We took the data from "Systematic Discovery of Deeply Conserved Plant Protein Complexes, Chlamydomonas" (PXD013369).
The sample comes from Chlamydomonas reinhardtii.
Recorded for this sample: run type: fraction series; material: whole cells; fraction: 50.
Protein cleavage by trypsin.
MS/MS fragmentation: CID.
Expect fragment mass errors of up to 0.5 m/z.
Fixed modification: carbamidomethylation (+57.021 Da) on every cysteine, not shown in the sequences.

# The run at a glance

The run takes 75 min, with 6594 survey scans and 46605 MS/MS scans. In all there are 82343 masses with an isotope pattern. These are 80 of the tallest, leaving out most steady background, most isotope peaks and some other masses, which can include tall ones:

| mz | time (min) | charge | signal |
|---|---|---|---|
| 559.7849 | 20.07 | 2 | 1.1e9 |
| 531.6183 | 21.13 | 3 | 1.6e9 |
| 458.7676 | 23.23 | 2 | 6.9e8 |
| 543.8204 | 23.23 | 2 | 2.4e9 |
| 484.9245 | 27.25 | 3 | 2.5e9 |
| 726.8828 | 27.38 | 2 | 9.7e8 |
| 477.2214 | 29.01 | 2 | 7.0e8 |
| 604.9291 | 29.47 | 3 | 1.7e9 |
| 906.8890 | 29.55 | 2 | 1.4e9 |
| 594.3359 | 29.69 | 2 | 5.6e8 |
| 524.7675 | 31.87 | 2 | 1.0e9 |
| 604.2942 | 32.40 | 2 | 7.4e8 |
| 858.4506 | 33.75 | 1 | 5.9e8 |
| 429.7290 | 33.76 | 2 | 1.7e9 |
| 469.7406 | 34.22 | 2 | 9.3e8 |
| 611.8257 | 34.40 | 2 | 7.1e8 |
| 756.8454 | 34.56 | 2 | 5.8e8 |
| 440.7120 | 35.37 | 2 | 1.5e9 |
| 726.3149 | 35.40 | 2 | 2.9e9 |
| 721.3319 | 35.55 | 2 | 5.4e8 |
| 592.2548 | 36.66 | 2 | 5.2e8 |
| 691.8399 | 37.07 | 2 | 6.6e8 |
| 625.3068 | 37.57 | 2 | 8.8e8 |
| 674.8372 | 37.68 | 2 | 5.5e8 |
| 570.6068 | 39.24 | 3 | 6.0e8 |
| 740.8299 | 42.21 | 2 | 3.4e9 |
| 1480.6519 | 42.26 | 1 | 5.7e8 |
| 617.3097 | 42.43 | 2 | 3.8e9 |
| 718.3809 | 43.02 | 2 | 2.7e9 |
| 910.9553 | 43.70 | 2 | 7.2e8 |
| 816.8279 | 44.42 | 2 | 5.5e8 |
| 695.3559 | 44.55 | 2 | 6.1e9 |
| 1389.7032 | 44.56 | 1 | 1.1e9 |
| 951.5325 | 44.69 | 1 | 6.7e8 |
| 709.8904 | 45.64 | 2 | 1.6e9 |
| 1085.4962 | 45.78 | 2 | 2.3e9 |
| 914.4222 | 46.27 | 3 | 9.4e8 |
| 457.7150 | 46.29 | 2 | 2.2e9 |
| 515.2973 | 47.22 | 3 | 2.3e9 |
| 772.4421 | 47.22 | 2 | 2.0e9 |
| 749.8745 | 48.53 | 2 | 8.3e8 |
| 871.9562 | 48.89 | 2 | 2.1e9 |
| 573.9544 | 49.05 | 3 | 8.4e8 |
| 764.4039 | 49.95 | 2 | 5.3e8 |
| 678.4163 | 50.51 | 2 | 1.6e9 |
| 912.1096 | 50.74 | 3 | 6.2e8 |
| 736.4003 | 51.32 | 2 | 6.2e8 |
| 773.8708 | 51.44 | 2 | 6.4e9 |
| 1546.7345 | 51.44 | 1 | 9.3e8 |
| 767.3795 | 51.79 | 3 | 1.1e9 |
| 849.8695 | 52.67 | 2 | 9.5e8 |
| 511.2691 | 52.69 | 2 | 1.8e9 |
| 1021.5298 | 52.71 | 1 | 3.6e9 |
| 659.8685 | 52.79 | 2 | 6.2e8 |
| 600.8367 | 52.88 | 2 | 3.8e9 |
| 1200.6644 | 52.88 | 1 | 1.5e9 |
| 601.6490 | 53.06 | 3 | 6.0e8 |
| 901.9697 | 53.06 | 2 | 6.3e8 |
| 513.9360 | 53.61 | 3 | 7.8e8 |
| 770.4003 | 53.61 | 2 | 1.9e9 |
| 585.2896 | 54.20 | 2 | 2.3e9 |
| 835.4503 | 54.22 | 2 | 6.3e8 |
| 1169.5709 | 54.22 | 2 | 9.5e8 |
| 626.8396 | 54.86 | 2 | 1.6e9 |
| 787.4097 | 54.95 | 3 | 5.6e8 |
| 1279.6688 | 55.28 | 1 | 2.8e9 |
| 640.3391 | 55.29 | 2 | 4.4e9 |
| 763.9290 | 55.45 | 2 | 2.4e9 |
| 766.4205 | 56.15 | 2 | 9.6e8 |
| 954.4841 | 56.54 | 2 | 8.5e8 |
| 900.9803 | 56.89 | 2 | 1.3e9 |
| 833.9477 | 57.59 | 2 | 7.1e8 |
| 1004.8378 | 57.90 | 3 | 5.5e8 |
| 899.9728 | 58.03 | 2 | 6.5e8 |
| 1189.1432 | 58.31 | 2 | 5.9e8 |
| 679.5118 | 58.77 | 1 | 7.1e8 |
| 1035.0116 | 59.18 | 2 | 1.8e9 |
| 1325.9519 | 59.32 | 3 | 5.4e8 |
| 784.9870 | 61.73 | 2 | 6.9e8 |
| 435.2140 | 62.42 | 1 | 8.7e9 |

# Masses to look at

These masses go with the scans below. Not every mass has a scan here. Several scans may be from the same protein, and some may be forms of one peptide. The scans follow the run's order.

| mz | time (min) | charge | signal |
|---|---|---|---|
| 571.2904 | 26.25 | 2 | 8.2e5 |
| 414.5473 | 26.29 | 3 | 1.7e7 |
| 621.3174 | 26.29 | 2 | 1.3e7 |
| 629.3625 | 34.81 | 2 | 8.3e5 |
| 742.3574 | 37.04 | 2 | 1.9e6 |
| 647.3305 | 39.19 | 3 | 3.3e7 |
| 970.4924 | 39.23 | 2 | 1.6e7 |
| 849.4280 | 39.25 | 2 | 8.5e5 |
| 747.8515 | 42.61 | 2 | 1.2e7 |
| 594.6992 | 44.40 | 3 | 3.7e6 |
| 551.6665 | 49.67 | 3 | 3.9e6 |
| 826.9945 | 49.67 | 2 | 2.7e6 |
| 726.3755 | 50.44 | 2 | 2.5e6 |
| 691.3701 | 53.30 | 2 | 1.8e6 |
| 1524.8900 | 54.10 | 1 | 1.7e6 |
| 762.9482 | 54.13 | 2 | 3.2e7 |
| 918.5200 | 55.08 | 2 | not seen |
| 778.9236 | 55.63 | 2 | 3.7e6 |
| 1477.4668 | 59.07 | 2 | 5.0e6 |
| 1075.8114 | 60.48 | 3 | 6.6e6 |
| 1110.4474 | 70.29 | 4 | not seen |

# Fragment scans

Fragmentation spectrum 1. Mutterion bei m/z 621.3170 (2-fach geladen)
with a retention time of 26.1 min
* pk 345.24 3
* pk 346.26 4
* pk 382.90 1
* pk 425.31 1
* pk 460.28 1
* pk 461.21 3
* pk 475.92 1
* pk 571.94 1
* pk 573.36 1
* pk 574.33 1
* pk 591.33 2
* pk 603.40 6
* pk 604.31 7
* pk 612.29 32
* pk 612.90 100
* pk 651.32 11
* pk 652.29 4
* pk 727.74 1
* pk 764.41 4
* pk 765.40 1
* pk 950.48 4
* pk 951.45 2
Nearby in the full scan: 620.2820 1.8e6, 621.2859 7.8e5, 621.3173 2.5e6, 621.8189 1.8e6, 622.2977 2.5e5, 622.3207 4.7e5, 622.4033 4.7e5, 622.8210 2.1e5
Assignment: QYGELPEHIR
ID confidence: highly likely
Fragment assignments: 461.21 b4-NH3, 612.29 precursor-H2O++, 651.32 y5, 652.29 y5 13C, 764.41 y6, 765.40 y6 13C, 950.48 y8, 951.45 y8 13C

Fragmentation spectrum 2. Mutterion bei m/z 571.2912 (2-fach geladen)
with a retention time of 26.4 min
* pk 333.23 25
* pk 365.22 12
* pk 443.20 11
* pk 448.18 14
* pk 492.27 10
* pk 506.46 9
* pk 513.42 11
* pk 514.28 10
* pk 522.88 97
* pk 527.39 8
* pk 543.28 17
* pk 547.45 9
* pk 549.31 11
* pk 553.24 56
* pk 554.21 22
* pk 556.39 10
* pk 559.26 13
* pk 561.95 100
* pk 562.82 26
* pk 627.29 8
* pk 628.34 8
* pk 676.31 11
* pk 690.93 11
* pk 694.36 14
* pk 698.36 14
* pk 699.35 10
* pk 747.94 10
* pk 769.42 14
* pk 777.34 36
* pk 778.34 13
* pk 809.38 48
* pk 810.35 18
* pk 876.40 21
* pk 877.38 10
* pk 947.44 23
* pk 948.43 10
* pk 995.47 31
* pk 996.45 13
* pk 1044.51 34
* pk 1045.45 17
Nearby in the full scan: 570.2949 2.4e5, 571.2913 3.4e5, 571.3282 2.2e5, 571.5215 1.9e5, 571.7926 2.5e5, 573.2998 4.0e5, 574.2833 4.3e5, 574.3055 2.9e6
Assignment: SNAVAIAM[Oxidation]YGK at M+1
ID confidence: less likely
Close rivals: NWAAAPTPASR (less likely)
More than one sequence is compatible with the scan.
Fragment assignments for the first candidate: 443.20 b5, 527.39 y10++, 556.39 b6, 561.95 precursor-H2O++, 627.29 b7, 698.36 y6, 769.42 y7

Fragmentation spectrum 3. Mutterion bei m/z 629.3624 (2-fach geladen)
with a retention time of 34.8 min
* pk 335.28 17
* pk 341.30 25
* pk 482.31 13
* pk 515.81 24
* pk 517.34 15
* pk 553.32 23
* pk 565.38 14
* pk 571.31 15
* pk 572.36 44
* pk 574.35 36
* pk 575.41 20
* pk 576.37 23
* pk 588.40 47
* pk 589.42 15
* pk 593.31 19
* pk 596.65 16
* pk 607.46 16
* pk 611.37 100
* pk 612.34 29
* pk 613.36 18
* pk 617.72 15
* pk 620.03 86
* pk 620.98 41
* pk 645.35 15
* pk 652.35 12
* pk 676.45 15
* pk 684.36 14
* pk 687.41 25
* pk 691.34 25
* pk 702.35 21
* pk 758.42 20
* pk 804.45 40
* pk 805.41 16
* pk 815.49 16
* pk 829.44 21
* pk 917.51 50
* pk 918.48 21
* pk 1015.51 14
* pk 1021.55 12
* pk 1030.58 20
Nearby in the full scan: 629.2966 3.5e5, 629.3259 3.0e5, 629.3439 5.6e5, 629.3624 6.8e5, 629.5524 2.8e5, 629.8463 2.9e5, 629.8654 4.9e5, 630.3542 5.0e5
Assignment: NLLLLDSEGKR
ID confidence: highly likely
Fragment assignments: 341.30 b3, 515.81 y9++, 572.36 y10++, 576.37 y5, 620.03 precursor-H2O++, 691.34 y6, 804.45 y7, 805.41 y7 13C, 917.51 y8, 918.48 y8 13C, 1030.58 y9

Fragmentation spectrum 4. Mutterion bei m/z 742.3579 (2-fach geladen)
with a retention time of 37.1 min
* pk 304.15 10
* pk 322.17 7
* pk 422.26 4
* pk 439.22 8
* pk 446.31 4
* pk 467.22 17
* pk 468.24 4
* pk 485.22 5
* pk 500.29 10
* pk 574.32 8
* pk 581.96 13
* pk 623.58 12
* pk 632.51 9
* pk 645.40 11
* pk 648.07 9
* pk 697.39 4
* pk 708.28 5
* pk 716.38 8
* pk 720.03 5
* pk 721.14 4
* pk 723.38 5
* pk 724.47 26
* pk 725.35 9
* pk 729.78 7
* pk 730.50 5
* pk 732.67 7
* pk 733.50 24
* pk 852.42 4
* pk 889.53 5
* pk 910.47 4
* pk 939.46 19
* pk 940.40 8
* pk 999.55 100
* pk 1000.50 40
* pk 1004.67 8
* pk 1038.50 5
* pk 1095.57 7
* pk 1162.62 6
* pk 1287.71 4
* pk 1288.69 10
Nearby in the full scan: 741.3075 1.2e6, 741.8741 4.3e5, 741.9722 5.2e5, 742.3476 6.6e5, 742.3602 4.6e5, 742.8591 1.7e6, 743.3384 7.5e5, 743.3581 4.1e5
Assignment: GYTYPDAAAGADIAK
ID confidence: almost certain
Fragment assignments: 304.15 b3-H2O, 322.17 b3, 446.31 y4, 467.22 b4-H2O, 485.22 b4, 500.29 y5-NH3 or y11++, 574.32 y6, 581.96 y12++, 623.58 y13-H2O++, 632.51 y13++, 645.40 y7, 697.39 b6, 716.38 y8, 733.50 precursor-H2O++, 910.47 b9, 939.46 a10, 999.55 y11, 1000.50 y11 13C, 1038.50 b11, 1162.62 y12

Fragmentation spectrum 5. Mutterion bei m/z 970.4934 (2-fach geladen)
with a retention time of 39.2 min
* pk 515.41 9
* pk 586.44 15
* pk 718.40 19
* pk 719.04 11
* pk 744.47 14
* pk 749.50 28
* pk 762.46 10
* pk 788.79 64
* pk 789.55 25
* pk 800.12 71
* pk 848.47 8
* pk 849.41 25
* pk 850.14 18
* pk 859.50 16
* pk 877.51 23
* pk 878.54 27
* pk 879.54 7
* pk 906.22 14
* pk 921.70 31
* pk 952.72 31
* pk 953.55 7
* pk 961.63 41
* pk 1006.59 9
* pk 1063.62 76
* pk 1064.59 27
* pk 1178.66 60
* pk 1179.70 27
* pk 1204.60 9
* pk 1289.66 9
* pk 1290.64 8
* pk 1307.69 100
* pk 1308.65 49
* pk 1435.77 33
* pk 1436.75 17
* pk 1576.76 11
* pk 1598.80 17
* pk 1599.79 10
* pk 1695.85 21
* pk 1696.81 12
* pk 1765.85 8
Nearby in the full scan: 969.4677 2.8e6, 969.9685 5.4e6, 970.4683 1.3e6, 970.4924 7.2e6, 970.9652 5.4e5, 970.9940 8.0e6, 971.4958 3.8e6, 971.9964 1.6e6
Assignment: ELVYKEDGQEYAQVIR
ID confidence: almost certain
Fragment assignments: 515.41 y4, 586.44 y5, 718.40 y12++, 744.47 b6-H2O, 749.50 y6, 762.46 b6, 800.12 y13++, 849.41 a7 or y14++, 859.50 b7-H2O, 877.51 b7, 878.54 y7, 879.54 y7 13C, 906.22 y15++, 961.63 precursor-H2O++, 1006.59 y8, 1063.62 y9, 1064.59 y9 13C, 1178.66 y10, 1179.70 y10 13C, 1289.66 y11-H2O, 1307.69 y11, 1308.65 y11 13C, 1435.77 y12, 1436.75 y12 13C, 1598.80 y13, 1599.79 y13 13C, 1765.85 b15

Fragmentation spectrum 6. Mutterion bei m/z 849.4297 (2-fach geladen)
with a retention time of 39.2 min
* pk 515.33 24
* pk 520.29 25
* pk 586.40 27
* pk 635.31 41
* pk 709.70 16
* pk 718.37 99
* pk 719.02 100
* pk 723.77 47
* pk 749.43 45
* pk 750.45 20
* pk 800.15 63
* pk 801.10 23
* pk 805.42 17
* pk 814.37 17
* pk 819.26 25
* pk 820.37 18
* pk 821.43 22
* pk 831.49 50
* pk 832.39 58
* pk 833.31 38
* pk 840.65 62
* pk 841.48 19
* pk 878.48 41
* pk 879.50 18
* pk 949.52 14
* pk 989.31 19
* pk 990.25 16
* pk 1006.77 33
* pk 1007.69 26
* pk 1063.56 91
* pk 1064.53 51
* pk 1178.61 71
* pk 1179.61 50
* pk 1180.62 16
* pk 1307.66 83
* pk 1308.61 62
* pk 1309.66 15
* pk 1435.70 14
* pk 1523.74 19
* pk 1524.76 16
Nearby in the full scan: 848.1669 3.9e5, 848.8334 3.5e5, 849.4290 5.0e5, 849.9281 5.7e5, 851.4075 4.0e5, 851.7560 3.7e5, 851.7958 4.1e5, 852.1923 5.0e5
Compared with scan 5, this peptide measures about 242.13 Da lighter. The two peak together, so the shorter may have broken off the longer in the ion source. The peaks in common include scan 5's y6, y7, y9, y10, y11, y12, y12++ and y13++. Shifted by that mass: that scan's b6 to 520.29 (b4 here), b7 to 635.31 (b5 here), b15 to 1523.74 (b13 here).
Assignment: VYKEDGQEYAQVIR
ID confidence: almost certain
Fragment assignments: 515.33 y4, 520.29 b4, 586.40 y5, 635.31 b5, 718.37 y12++, 749.43 y6, 750.45 y6 13C, 800.15 y13++, 840.65 precursor-H2O++, 878.48 y7, 879.50 y7 13C, 949.52 b8, 1063.56 y9, 1064.53 y9 13C, 1178.61 y10, 1179.61 y10 13C, 1307.66 y11, 1308.61 y11 13C, 1435.70 y12, 1523.74 b13, 1524.76 b13 13C

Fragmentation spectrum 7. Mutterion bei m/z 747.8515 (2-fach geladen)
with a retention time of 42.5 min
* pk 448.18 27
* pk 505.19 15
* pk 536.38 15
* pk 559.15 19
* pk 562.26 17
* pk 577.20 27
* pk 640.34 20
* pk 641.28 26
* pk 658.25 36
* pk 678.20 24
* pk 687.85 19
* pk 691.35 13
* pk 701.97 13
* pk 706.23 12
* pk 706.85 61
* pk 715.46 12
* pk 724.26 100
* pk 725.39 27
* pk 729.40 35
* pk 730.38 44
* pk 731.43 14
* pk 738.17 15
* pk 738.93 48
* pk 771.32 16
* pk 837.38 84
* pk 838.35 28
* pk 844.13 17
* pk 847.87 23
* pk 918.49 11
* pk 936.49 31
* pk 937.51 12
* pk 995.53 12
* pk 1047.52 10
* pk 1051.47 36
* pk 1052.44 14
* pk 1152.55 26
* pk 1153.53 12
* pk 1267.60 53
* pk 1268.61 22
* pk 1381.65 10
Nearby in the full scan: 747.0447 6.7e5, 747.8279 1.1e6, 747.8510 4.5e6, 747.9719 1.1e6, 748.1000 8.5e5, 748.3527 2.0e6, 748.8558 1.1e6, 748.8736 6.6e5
Assignment: INDTDVIFEGEDK
ID confidence: almost certain
Fragment assignments: 448.18 y4, 559.15 b5, 577.20 y5, 640.34 b6-H2O, 641.28 b6-NH3, 658.25 b6, 691.35 y12++, 706.23 y6-H2O, 724.26 y6, 725.39 y6 13C, 738.93 precursor-H2O++, 771.32 b7, 837.38 y7, 838.35 y7 13C, 918.49 b8, 936.49 y8, 937.51 y8 13C, 1047.52 b9, 1051.47 y9, 1052.44 y9 13C, 1152.55 y10, 1153.53 y10 13C, 1267.60 y11, 1268.61 y11 13C, 1381.65 y12

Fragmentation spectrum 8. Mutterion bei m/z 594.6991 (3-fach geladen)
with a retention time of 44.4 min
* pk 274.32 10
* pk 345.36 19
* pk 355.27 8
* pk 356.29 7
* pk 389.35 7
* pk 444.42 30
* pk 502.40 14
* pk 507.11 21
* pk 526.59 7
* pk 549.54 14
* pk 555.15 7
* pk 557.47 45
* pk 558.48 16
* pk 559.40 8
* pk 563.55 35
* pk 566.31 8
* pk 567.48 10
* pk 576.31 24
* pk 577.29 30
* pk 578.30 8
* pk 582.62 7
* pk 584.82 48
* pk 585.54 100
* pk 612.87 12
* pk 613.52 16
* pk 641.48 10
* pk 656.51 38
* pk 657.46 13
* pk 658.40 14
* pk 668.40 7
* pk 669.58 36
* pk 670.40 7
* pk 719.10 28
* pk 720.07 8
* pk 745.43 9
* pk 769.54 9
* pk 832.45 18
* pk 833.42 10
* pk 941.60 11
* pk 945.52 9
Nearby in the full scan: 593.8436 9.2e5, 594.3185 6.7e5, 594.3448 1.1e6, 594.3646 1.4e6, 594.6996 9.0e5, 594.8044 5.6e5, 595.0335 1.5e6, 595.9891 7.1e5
Assignment: KKVWVAQGDIVLVGLR at M+1
ID confidence: almost certain
Fragment assignments: 345.36 y3, 444.42 y4, 507.11 b9++, 526.59 y10-H2O++, 557.47 y5, 558.48 y5 13C, 563.55 b10++, 612.87 b11++, 641.48 b5, 656.51 y6, 657.46 y6 13C, 669.58 b12++, 719.10 b13++, 769.54 y7, 941.60 y9

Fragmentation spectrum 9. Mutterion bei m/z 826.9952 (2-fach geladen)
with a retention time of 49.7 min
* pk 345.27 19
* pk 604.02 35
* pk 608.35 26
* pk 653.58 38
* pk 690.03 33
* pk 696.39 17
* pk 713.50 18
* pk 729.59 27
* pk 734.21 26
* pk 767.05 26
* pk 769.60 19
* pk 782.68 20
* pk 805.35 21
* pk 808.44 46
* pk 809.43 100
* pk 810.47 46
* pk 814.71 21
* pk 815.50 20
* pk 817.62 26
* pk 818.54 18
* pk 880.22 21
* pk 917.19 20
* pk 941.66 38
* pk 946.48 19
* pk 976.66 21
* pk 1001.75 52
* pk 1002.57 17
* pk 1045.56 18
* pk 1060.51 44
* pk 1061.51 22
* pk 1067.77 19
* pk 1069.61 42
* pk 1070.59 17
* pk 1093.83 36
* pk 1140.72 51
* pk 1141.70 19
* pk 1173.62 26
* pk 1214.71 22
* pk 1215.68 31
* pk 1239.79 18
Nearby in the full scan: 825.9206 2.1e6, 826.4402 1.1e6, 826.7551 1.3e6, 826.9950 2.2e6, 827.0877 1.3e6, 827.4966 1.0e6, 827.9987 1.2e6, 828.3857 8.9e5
Assignment: KVWVAQGDIVLVGLR
ID confidence: almost certain
Fragment assignments: 345.27 y3, 713.50 y13++, 769.60 y7 or b7, 941.66 y9, 1069.61 y10, 1070.59 y10 13C, 1140.72 y11, 1141.70 y11 13C, 1239.79 y12

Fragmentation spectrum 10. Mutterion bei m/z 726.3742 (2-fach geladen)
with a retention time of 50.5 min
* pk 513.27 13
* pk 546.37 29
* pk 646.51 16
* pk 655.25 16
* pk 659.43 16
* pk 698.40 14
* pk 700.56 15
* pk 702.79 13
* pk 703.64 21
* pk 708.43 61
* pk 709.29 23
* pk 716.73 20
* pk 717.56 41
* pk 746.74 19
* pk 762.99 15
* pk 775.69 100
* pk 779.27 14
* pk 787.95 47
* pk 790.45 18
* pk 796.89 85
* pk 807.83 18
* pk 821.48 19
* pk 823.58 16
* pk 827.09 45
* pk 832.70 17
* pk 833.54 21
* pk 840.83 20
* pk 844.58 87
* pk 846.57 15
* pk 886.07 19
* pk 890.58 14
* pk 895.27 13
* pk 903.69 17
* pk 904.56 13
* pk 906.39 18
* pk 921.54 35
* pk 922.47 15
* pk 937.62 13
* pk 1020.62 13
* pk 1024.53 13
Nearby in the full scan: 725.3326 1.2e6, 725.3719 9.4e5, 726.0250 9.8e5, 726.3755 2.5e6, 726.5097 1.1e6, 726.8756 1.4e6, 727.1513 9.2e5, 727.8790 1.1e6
Assignment: AAMGTVMMLGQTLK
ID confidence: highly likely
Fragment assignments: 513.27 b6-H2O, 546.37 y5, 659.43 y6, 717.56 precursor-H2O++, 790.45 y7, 906.39 b9, 921.54 y8, 922.47 y8 13C, 1020.62 y9

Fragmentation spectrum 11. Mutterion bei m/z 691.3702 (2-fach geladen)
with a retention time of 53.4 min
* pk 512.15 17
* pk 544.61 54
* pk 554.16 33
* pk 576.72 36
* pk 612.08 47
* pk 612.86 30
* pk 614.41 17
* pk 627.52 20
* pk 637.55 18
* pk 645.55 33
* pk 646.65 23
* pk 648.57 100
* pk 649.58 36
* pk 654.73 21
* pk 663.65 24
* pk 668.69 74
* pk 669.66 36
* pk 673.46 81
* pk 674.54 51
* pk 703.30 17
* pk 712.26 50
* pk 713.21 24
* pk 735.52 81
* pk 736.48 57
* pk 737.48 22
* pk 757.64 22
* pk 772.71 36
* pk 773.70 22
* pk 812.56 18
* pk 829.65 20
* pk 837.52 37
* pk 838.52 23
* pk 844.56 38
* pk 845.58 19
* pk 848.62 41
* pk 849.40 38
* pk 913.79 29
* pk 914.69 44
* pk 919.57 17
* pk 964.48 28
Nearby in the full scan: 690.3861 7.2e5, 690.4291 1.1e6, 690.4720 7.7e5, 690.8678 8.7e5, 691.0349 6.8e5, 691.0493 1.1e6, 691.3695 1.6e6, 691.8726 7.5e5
Assignment: GFVLGYVTPWNK at M+1
ID confidence: less likely
Fragment assignments: 637.55 b6, 645.55 y5, 837.52 b8, 838.52 b8 13C, 964.48 y8

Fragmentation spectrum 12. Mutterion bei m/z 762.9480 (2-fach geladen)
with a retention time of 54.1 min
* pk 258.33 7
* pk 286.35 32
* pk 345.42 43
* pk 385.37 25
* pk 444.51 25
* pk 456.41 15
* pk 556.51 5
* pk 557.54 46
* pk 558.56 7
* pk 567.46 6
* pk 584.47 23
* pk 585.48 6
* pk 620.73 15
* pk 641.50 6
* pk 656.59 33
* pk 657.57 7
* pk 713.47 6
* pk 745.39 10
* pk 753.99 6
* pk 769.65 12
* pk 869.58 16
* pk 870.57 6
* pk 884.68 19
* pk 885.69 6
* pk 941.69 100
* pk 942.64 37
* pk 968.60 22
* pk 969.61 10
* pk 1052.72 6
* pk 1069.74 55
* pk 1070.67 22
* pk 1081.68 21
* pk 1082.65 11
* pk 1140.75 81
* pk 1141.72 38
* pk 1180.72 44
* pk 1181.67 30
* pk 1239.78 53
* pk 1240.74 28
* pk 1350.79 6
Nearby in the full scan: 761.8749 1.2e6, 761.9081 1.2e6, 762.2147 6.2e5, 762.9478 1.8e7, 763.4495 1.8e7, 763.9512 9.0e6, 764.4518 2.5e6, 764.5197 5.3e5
Against scan 9, this peptide measures about 128.09 Da lighter. Recurring here: scan 9's y3, y9, y10, y11, y12 and y13++.
Assignment: VWVAQGDIVLVGLR
ID confidence: almost certain
Fragment assignments: 258.33 a2, 286.35 b2, 345.42 y3, 385.37 b3, 444.51 y4, 456.41 b4, 556.51 a5, 557.54 y5, 558.56 y5 13C, 567.46 b5-NH3, 584.47 b5, 585.48 b5 13C, 620.73 y12++, 641.50 b6, 656.59 y6, 657.57 y6 13C, 713.47 y13++, 753.99 precursor-H2O++, 769.65 y7, 869.58 b8, 870.57 b8 13C, 884.68 y8, 885.69 y8 13C, 941.69 y9, 942.64 y9 13C, 968.60 b9, 969.61 b9 13C, 1052.72 y10-NH3, 1069.74 y10, 1070.67 y10 13C, 1081.68 b10, 1082.65 b10 13C, 1140.75 y11, 1141.72 y11 13C, 1180.72 b11, 1181.67 b11 13C, 1239.78 y12, 1240.74 y12 13C, 1350.79 b13

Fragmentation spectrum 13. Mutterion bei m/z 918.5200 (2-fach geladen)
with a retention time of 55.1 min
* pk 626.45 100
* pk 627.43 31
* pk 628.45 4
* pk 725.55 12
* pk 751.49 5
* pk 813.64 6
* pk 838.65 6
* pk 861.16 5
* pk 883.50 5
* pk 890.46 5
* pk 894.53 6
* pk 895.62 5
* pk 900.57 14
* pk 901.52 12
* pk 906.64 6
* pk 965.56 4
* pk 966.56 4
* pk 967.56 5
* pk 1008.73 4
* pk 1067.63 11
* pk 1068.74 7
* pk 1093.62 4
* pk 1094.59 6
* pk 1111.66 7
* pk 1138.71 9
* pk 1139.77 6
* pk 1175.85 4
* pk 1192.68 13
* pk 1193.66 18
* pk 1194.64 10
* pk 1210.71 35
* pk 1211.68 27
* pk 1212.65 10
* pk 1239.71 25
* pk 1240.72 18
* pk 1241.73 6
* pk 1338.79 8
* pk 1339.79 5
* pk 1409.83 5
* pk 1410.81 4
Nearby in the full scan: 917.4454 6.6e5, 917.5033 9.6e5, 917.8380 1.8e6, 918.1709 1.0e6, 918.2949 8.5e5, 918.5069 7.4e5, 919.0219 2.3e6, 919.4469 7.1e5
Assignment: GQGLAAVTANDLVPLLQR
ID confidence: almost certain
Fragment assignments: 626.45 y5, 627.43 y5 13C, 725.55 y6, 751.49 b9-H2O, 838.65 y7, 883.50 b10, 1067.63 y9, 1068.74 y9 13C, 1093.62 b12-H2O, 1094.59 b12-NH3, 1111.66 b12, 1138.71 y10, 1139.77 y10 13C, 1192.68 b13-H2O, 1193.66 b13-NH3, 1194.64 b13-NH3 13C, 1210.71 b13, 1211.68 b13 13C, 1239.71 y11, 1240.72 y11 13C, 1338.79 y12, 1339.79 y12 13C, 1409.83 y13, 1410.81 y13 13C

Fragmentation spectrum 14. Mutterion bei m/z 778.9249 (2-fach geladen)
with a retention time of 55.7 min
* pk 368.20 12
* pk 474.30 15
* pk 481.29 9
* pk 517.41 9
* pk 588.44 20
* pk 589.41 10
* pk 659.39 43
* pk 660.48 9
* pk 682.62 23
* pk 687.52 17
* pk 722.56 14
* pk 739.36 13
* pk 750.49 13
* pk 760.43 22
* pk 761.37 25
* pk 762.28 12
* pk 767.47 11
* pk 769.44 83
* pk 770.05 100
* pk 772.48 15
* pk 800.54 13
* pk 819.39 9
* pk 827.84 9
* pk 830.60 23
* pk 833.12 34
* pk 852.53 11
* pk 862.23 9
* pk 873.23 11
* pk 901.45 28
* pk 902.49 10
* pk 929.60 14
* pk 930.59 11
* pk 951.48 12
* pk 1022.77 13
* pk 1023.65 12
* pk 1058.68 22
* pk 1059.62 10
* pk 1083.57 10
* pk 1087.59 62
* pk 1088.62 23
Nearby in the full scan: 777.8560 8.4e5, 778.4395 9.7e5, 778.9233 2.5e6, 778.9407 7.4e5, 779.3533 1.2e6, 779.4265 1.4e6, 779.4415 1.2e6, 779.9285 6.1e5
Assignment: VGISIWELGQGLER
ID confidence: highly likely
Fragment assignments: 474.30 y4, 659.39 y6, 660.48 y6 13C, 767.47 b7-H2O, 770.05 precursor-H2O++, 772.48 y7, 901.45 y8, 902.49 y8 13C, 1083.57 b10, 1087.59 y9, 1088.62 y9 13C

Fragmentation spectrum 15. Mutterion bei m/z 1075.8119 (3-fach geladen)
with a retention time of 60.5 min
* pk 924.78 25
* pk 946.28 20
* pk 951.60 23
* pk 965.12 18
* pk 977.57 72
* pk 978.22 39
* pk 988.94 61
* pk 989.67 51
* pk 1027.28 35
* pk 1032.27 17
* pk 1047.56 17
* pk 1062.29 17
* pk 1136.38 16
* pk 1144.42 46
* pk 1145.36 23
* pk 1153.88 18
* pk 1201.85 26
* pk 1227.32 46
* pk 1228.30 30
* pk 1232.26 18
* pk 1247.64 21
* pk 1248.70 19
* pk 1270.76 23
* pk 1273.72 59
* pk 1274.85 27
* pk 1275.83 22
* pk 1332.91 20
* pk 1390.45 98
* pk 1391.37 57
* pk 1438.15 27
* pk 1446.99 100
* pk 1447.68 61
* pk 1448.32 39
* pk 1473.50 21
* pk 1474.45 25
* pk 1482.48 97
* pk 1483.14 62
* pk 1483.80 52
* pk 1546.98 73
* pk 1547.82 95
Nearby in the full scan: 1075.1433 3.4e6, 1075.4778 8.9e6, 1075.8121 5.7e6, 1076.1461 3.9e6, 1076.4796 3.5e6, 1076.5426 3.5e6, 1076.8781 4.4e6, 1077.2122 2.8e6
Assignment: INDTDVIFEGEDKENQEYFDFDDIAEI at M+2
ID confidence: about even
Close rivals: INDTDVIFEGEDKEN[Deamidated]QEYFDFDDIAEI at M+1 (less likely); INDTDVIFEGEDKENQ[Deamidated]EYFDFDDIAEI at M+1 (less likely)
A deamidated peptide is hard to tell from a heavier isotope of the unmodified one.
Fragment assignments for the first candidate: 924.78 b16++, 988.94 b17++, 1047.56 b9, 1144.42 b19++, 1153.88 y19++, 1201.85 b20++, 1227.32 y20++, 1247.64 y10, 1248.70 y10 13C, 1332.91 b22++ or y22++, 1390.45 b23++ or y23++, 1446.99 b24++, 1482.48 b25++, 1546.98 b26++

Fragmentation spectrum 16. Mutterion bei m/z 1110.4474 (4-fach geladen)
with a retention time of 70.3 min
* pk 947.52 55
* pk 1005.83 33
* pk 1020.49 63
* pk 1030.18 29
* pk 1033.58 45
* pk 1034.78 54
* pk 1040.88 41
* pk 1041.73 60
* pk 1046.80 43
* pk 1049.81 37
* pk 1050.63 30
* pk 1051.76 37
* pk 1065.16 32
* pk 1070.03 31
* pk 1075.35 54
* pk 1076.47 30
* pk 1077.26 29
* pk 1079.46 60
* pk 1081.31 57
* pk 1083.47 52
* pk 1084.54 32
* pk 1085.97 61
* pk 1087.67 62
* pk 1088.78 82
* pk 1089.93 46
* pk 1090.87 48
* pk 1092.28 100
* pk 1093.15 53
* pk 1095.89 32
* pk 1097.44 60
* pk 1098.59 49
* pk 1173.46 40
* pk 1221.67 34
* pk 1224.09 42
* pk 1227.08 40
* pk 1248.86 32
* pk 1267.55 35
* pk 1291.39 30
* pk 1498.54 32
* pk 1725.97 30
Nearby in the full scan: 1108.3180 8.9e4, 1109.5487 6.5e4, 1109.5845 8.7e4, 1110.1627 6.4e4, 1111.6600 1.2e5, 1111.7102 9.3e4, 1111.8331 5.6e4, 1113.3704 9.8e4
Assignment: unknown

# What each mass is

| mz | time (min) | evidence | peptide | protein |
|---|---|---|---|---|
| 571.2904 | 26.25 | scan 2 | SNAVAIAM[Oxidation]YGK at M+1 (only a guess) | - |
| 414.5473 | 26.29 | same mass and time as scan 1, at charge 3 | QYGELPEHIR | Uncharacterized protein (A8I4H4) |
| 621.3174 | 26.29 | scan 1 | QYGELPEHIR | Uncharacterized protein (A8I4H4) |
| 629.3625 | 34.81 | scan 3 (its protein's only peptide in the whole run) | NLLLLDSEGKR | Coatomer subunit zeta (A0A2K3DH79) (rests on one peptide) |
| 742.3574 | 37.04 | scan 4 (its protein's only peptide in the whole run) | GYTYPDAAAGADIAK | CTR1 (rests on one peptide) |
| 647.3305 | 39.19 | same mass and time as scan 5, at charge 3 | ELVYKEDGQEYAQVIR | Uncharacterized protein (A8I4H4) |
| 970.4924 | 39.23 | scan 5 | ELVYKEDGQEYAQVIR | Uncharacterized protein (A8I4H4) |
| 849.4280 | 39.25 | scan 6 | VYKEDGQEYAQVIR | Uncharacterized protein (A8I4H4) |
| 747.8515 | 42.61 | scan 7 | INDTDVIFEGEDK | Uncharacterized protein (A8I4H4) |
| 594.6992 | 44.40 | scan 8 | KKVWVAQGDIVLVGLR at M+1 | Uncharacterized protein (A8I4H4) |
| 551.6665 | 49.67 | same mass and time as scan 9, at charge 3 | KVWVAQGDIVLVGLR | Uncharacterized protein (A8I4H4) |
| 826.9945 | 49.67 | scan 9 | KVWVAQGDIVLVGLR | Uncharacterized protein (A8I4H4) |
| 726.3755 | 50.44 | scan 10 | AAMGTVMMLGQTLK | Chitinase domain-containing protein 1 (A8IXP6) |
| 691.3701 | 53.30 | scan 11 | GFVLGYVTPWNK at M+1 (only a guess) | Chitinase domain-containing protein 1 (A8IXP6), if the peptide is right |
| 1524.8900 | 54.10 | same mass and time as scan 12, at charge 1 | VWVAQGDIVLVGLR | Uncharacterized protein (A8I4H4) |
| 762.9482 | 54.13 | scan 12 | VWVAQGDIVLVGLR | Uncharacterized protein (A8I4H4) |
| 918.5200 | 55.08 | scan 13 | GQGLAAVTANDLVPLLQR | Chitinase domain-containing protein 1 (A8IXP6) |
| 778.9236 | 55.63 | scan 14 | VGISIWELGQGLER | Chitinase domain-containing protein 1 (A8IXP6) |
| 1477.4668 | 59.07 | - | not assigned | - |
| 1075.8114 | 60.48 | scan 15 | INDTDVIFEGEDKENQEYFDFDDIAEI at M+2 (uncertain) | Uncharacterized protein (A8I4H4) |
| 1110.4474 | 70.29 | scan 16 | not assigned | - |

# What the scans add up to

- Scans 1, 5, 6, 7, 8, 9, 12 and 15: 8 peptides of Uncharacterized protein (CHLRE_02g103550v5, A8I4H4). These scans cover residues 25-40, 67-82 and 105-141 of its 141 residues.
- Scans 10, 13 and 14: 3 peptides of Chitinase domain-containing protein 1 (CHLRE_03g200650v5, A8IXP6). These scans cover residues 210-223, 331-348 and 396-409 of its 414 residues. Scan 11 may belong here too.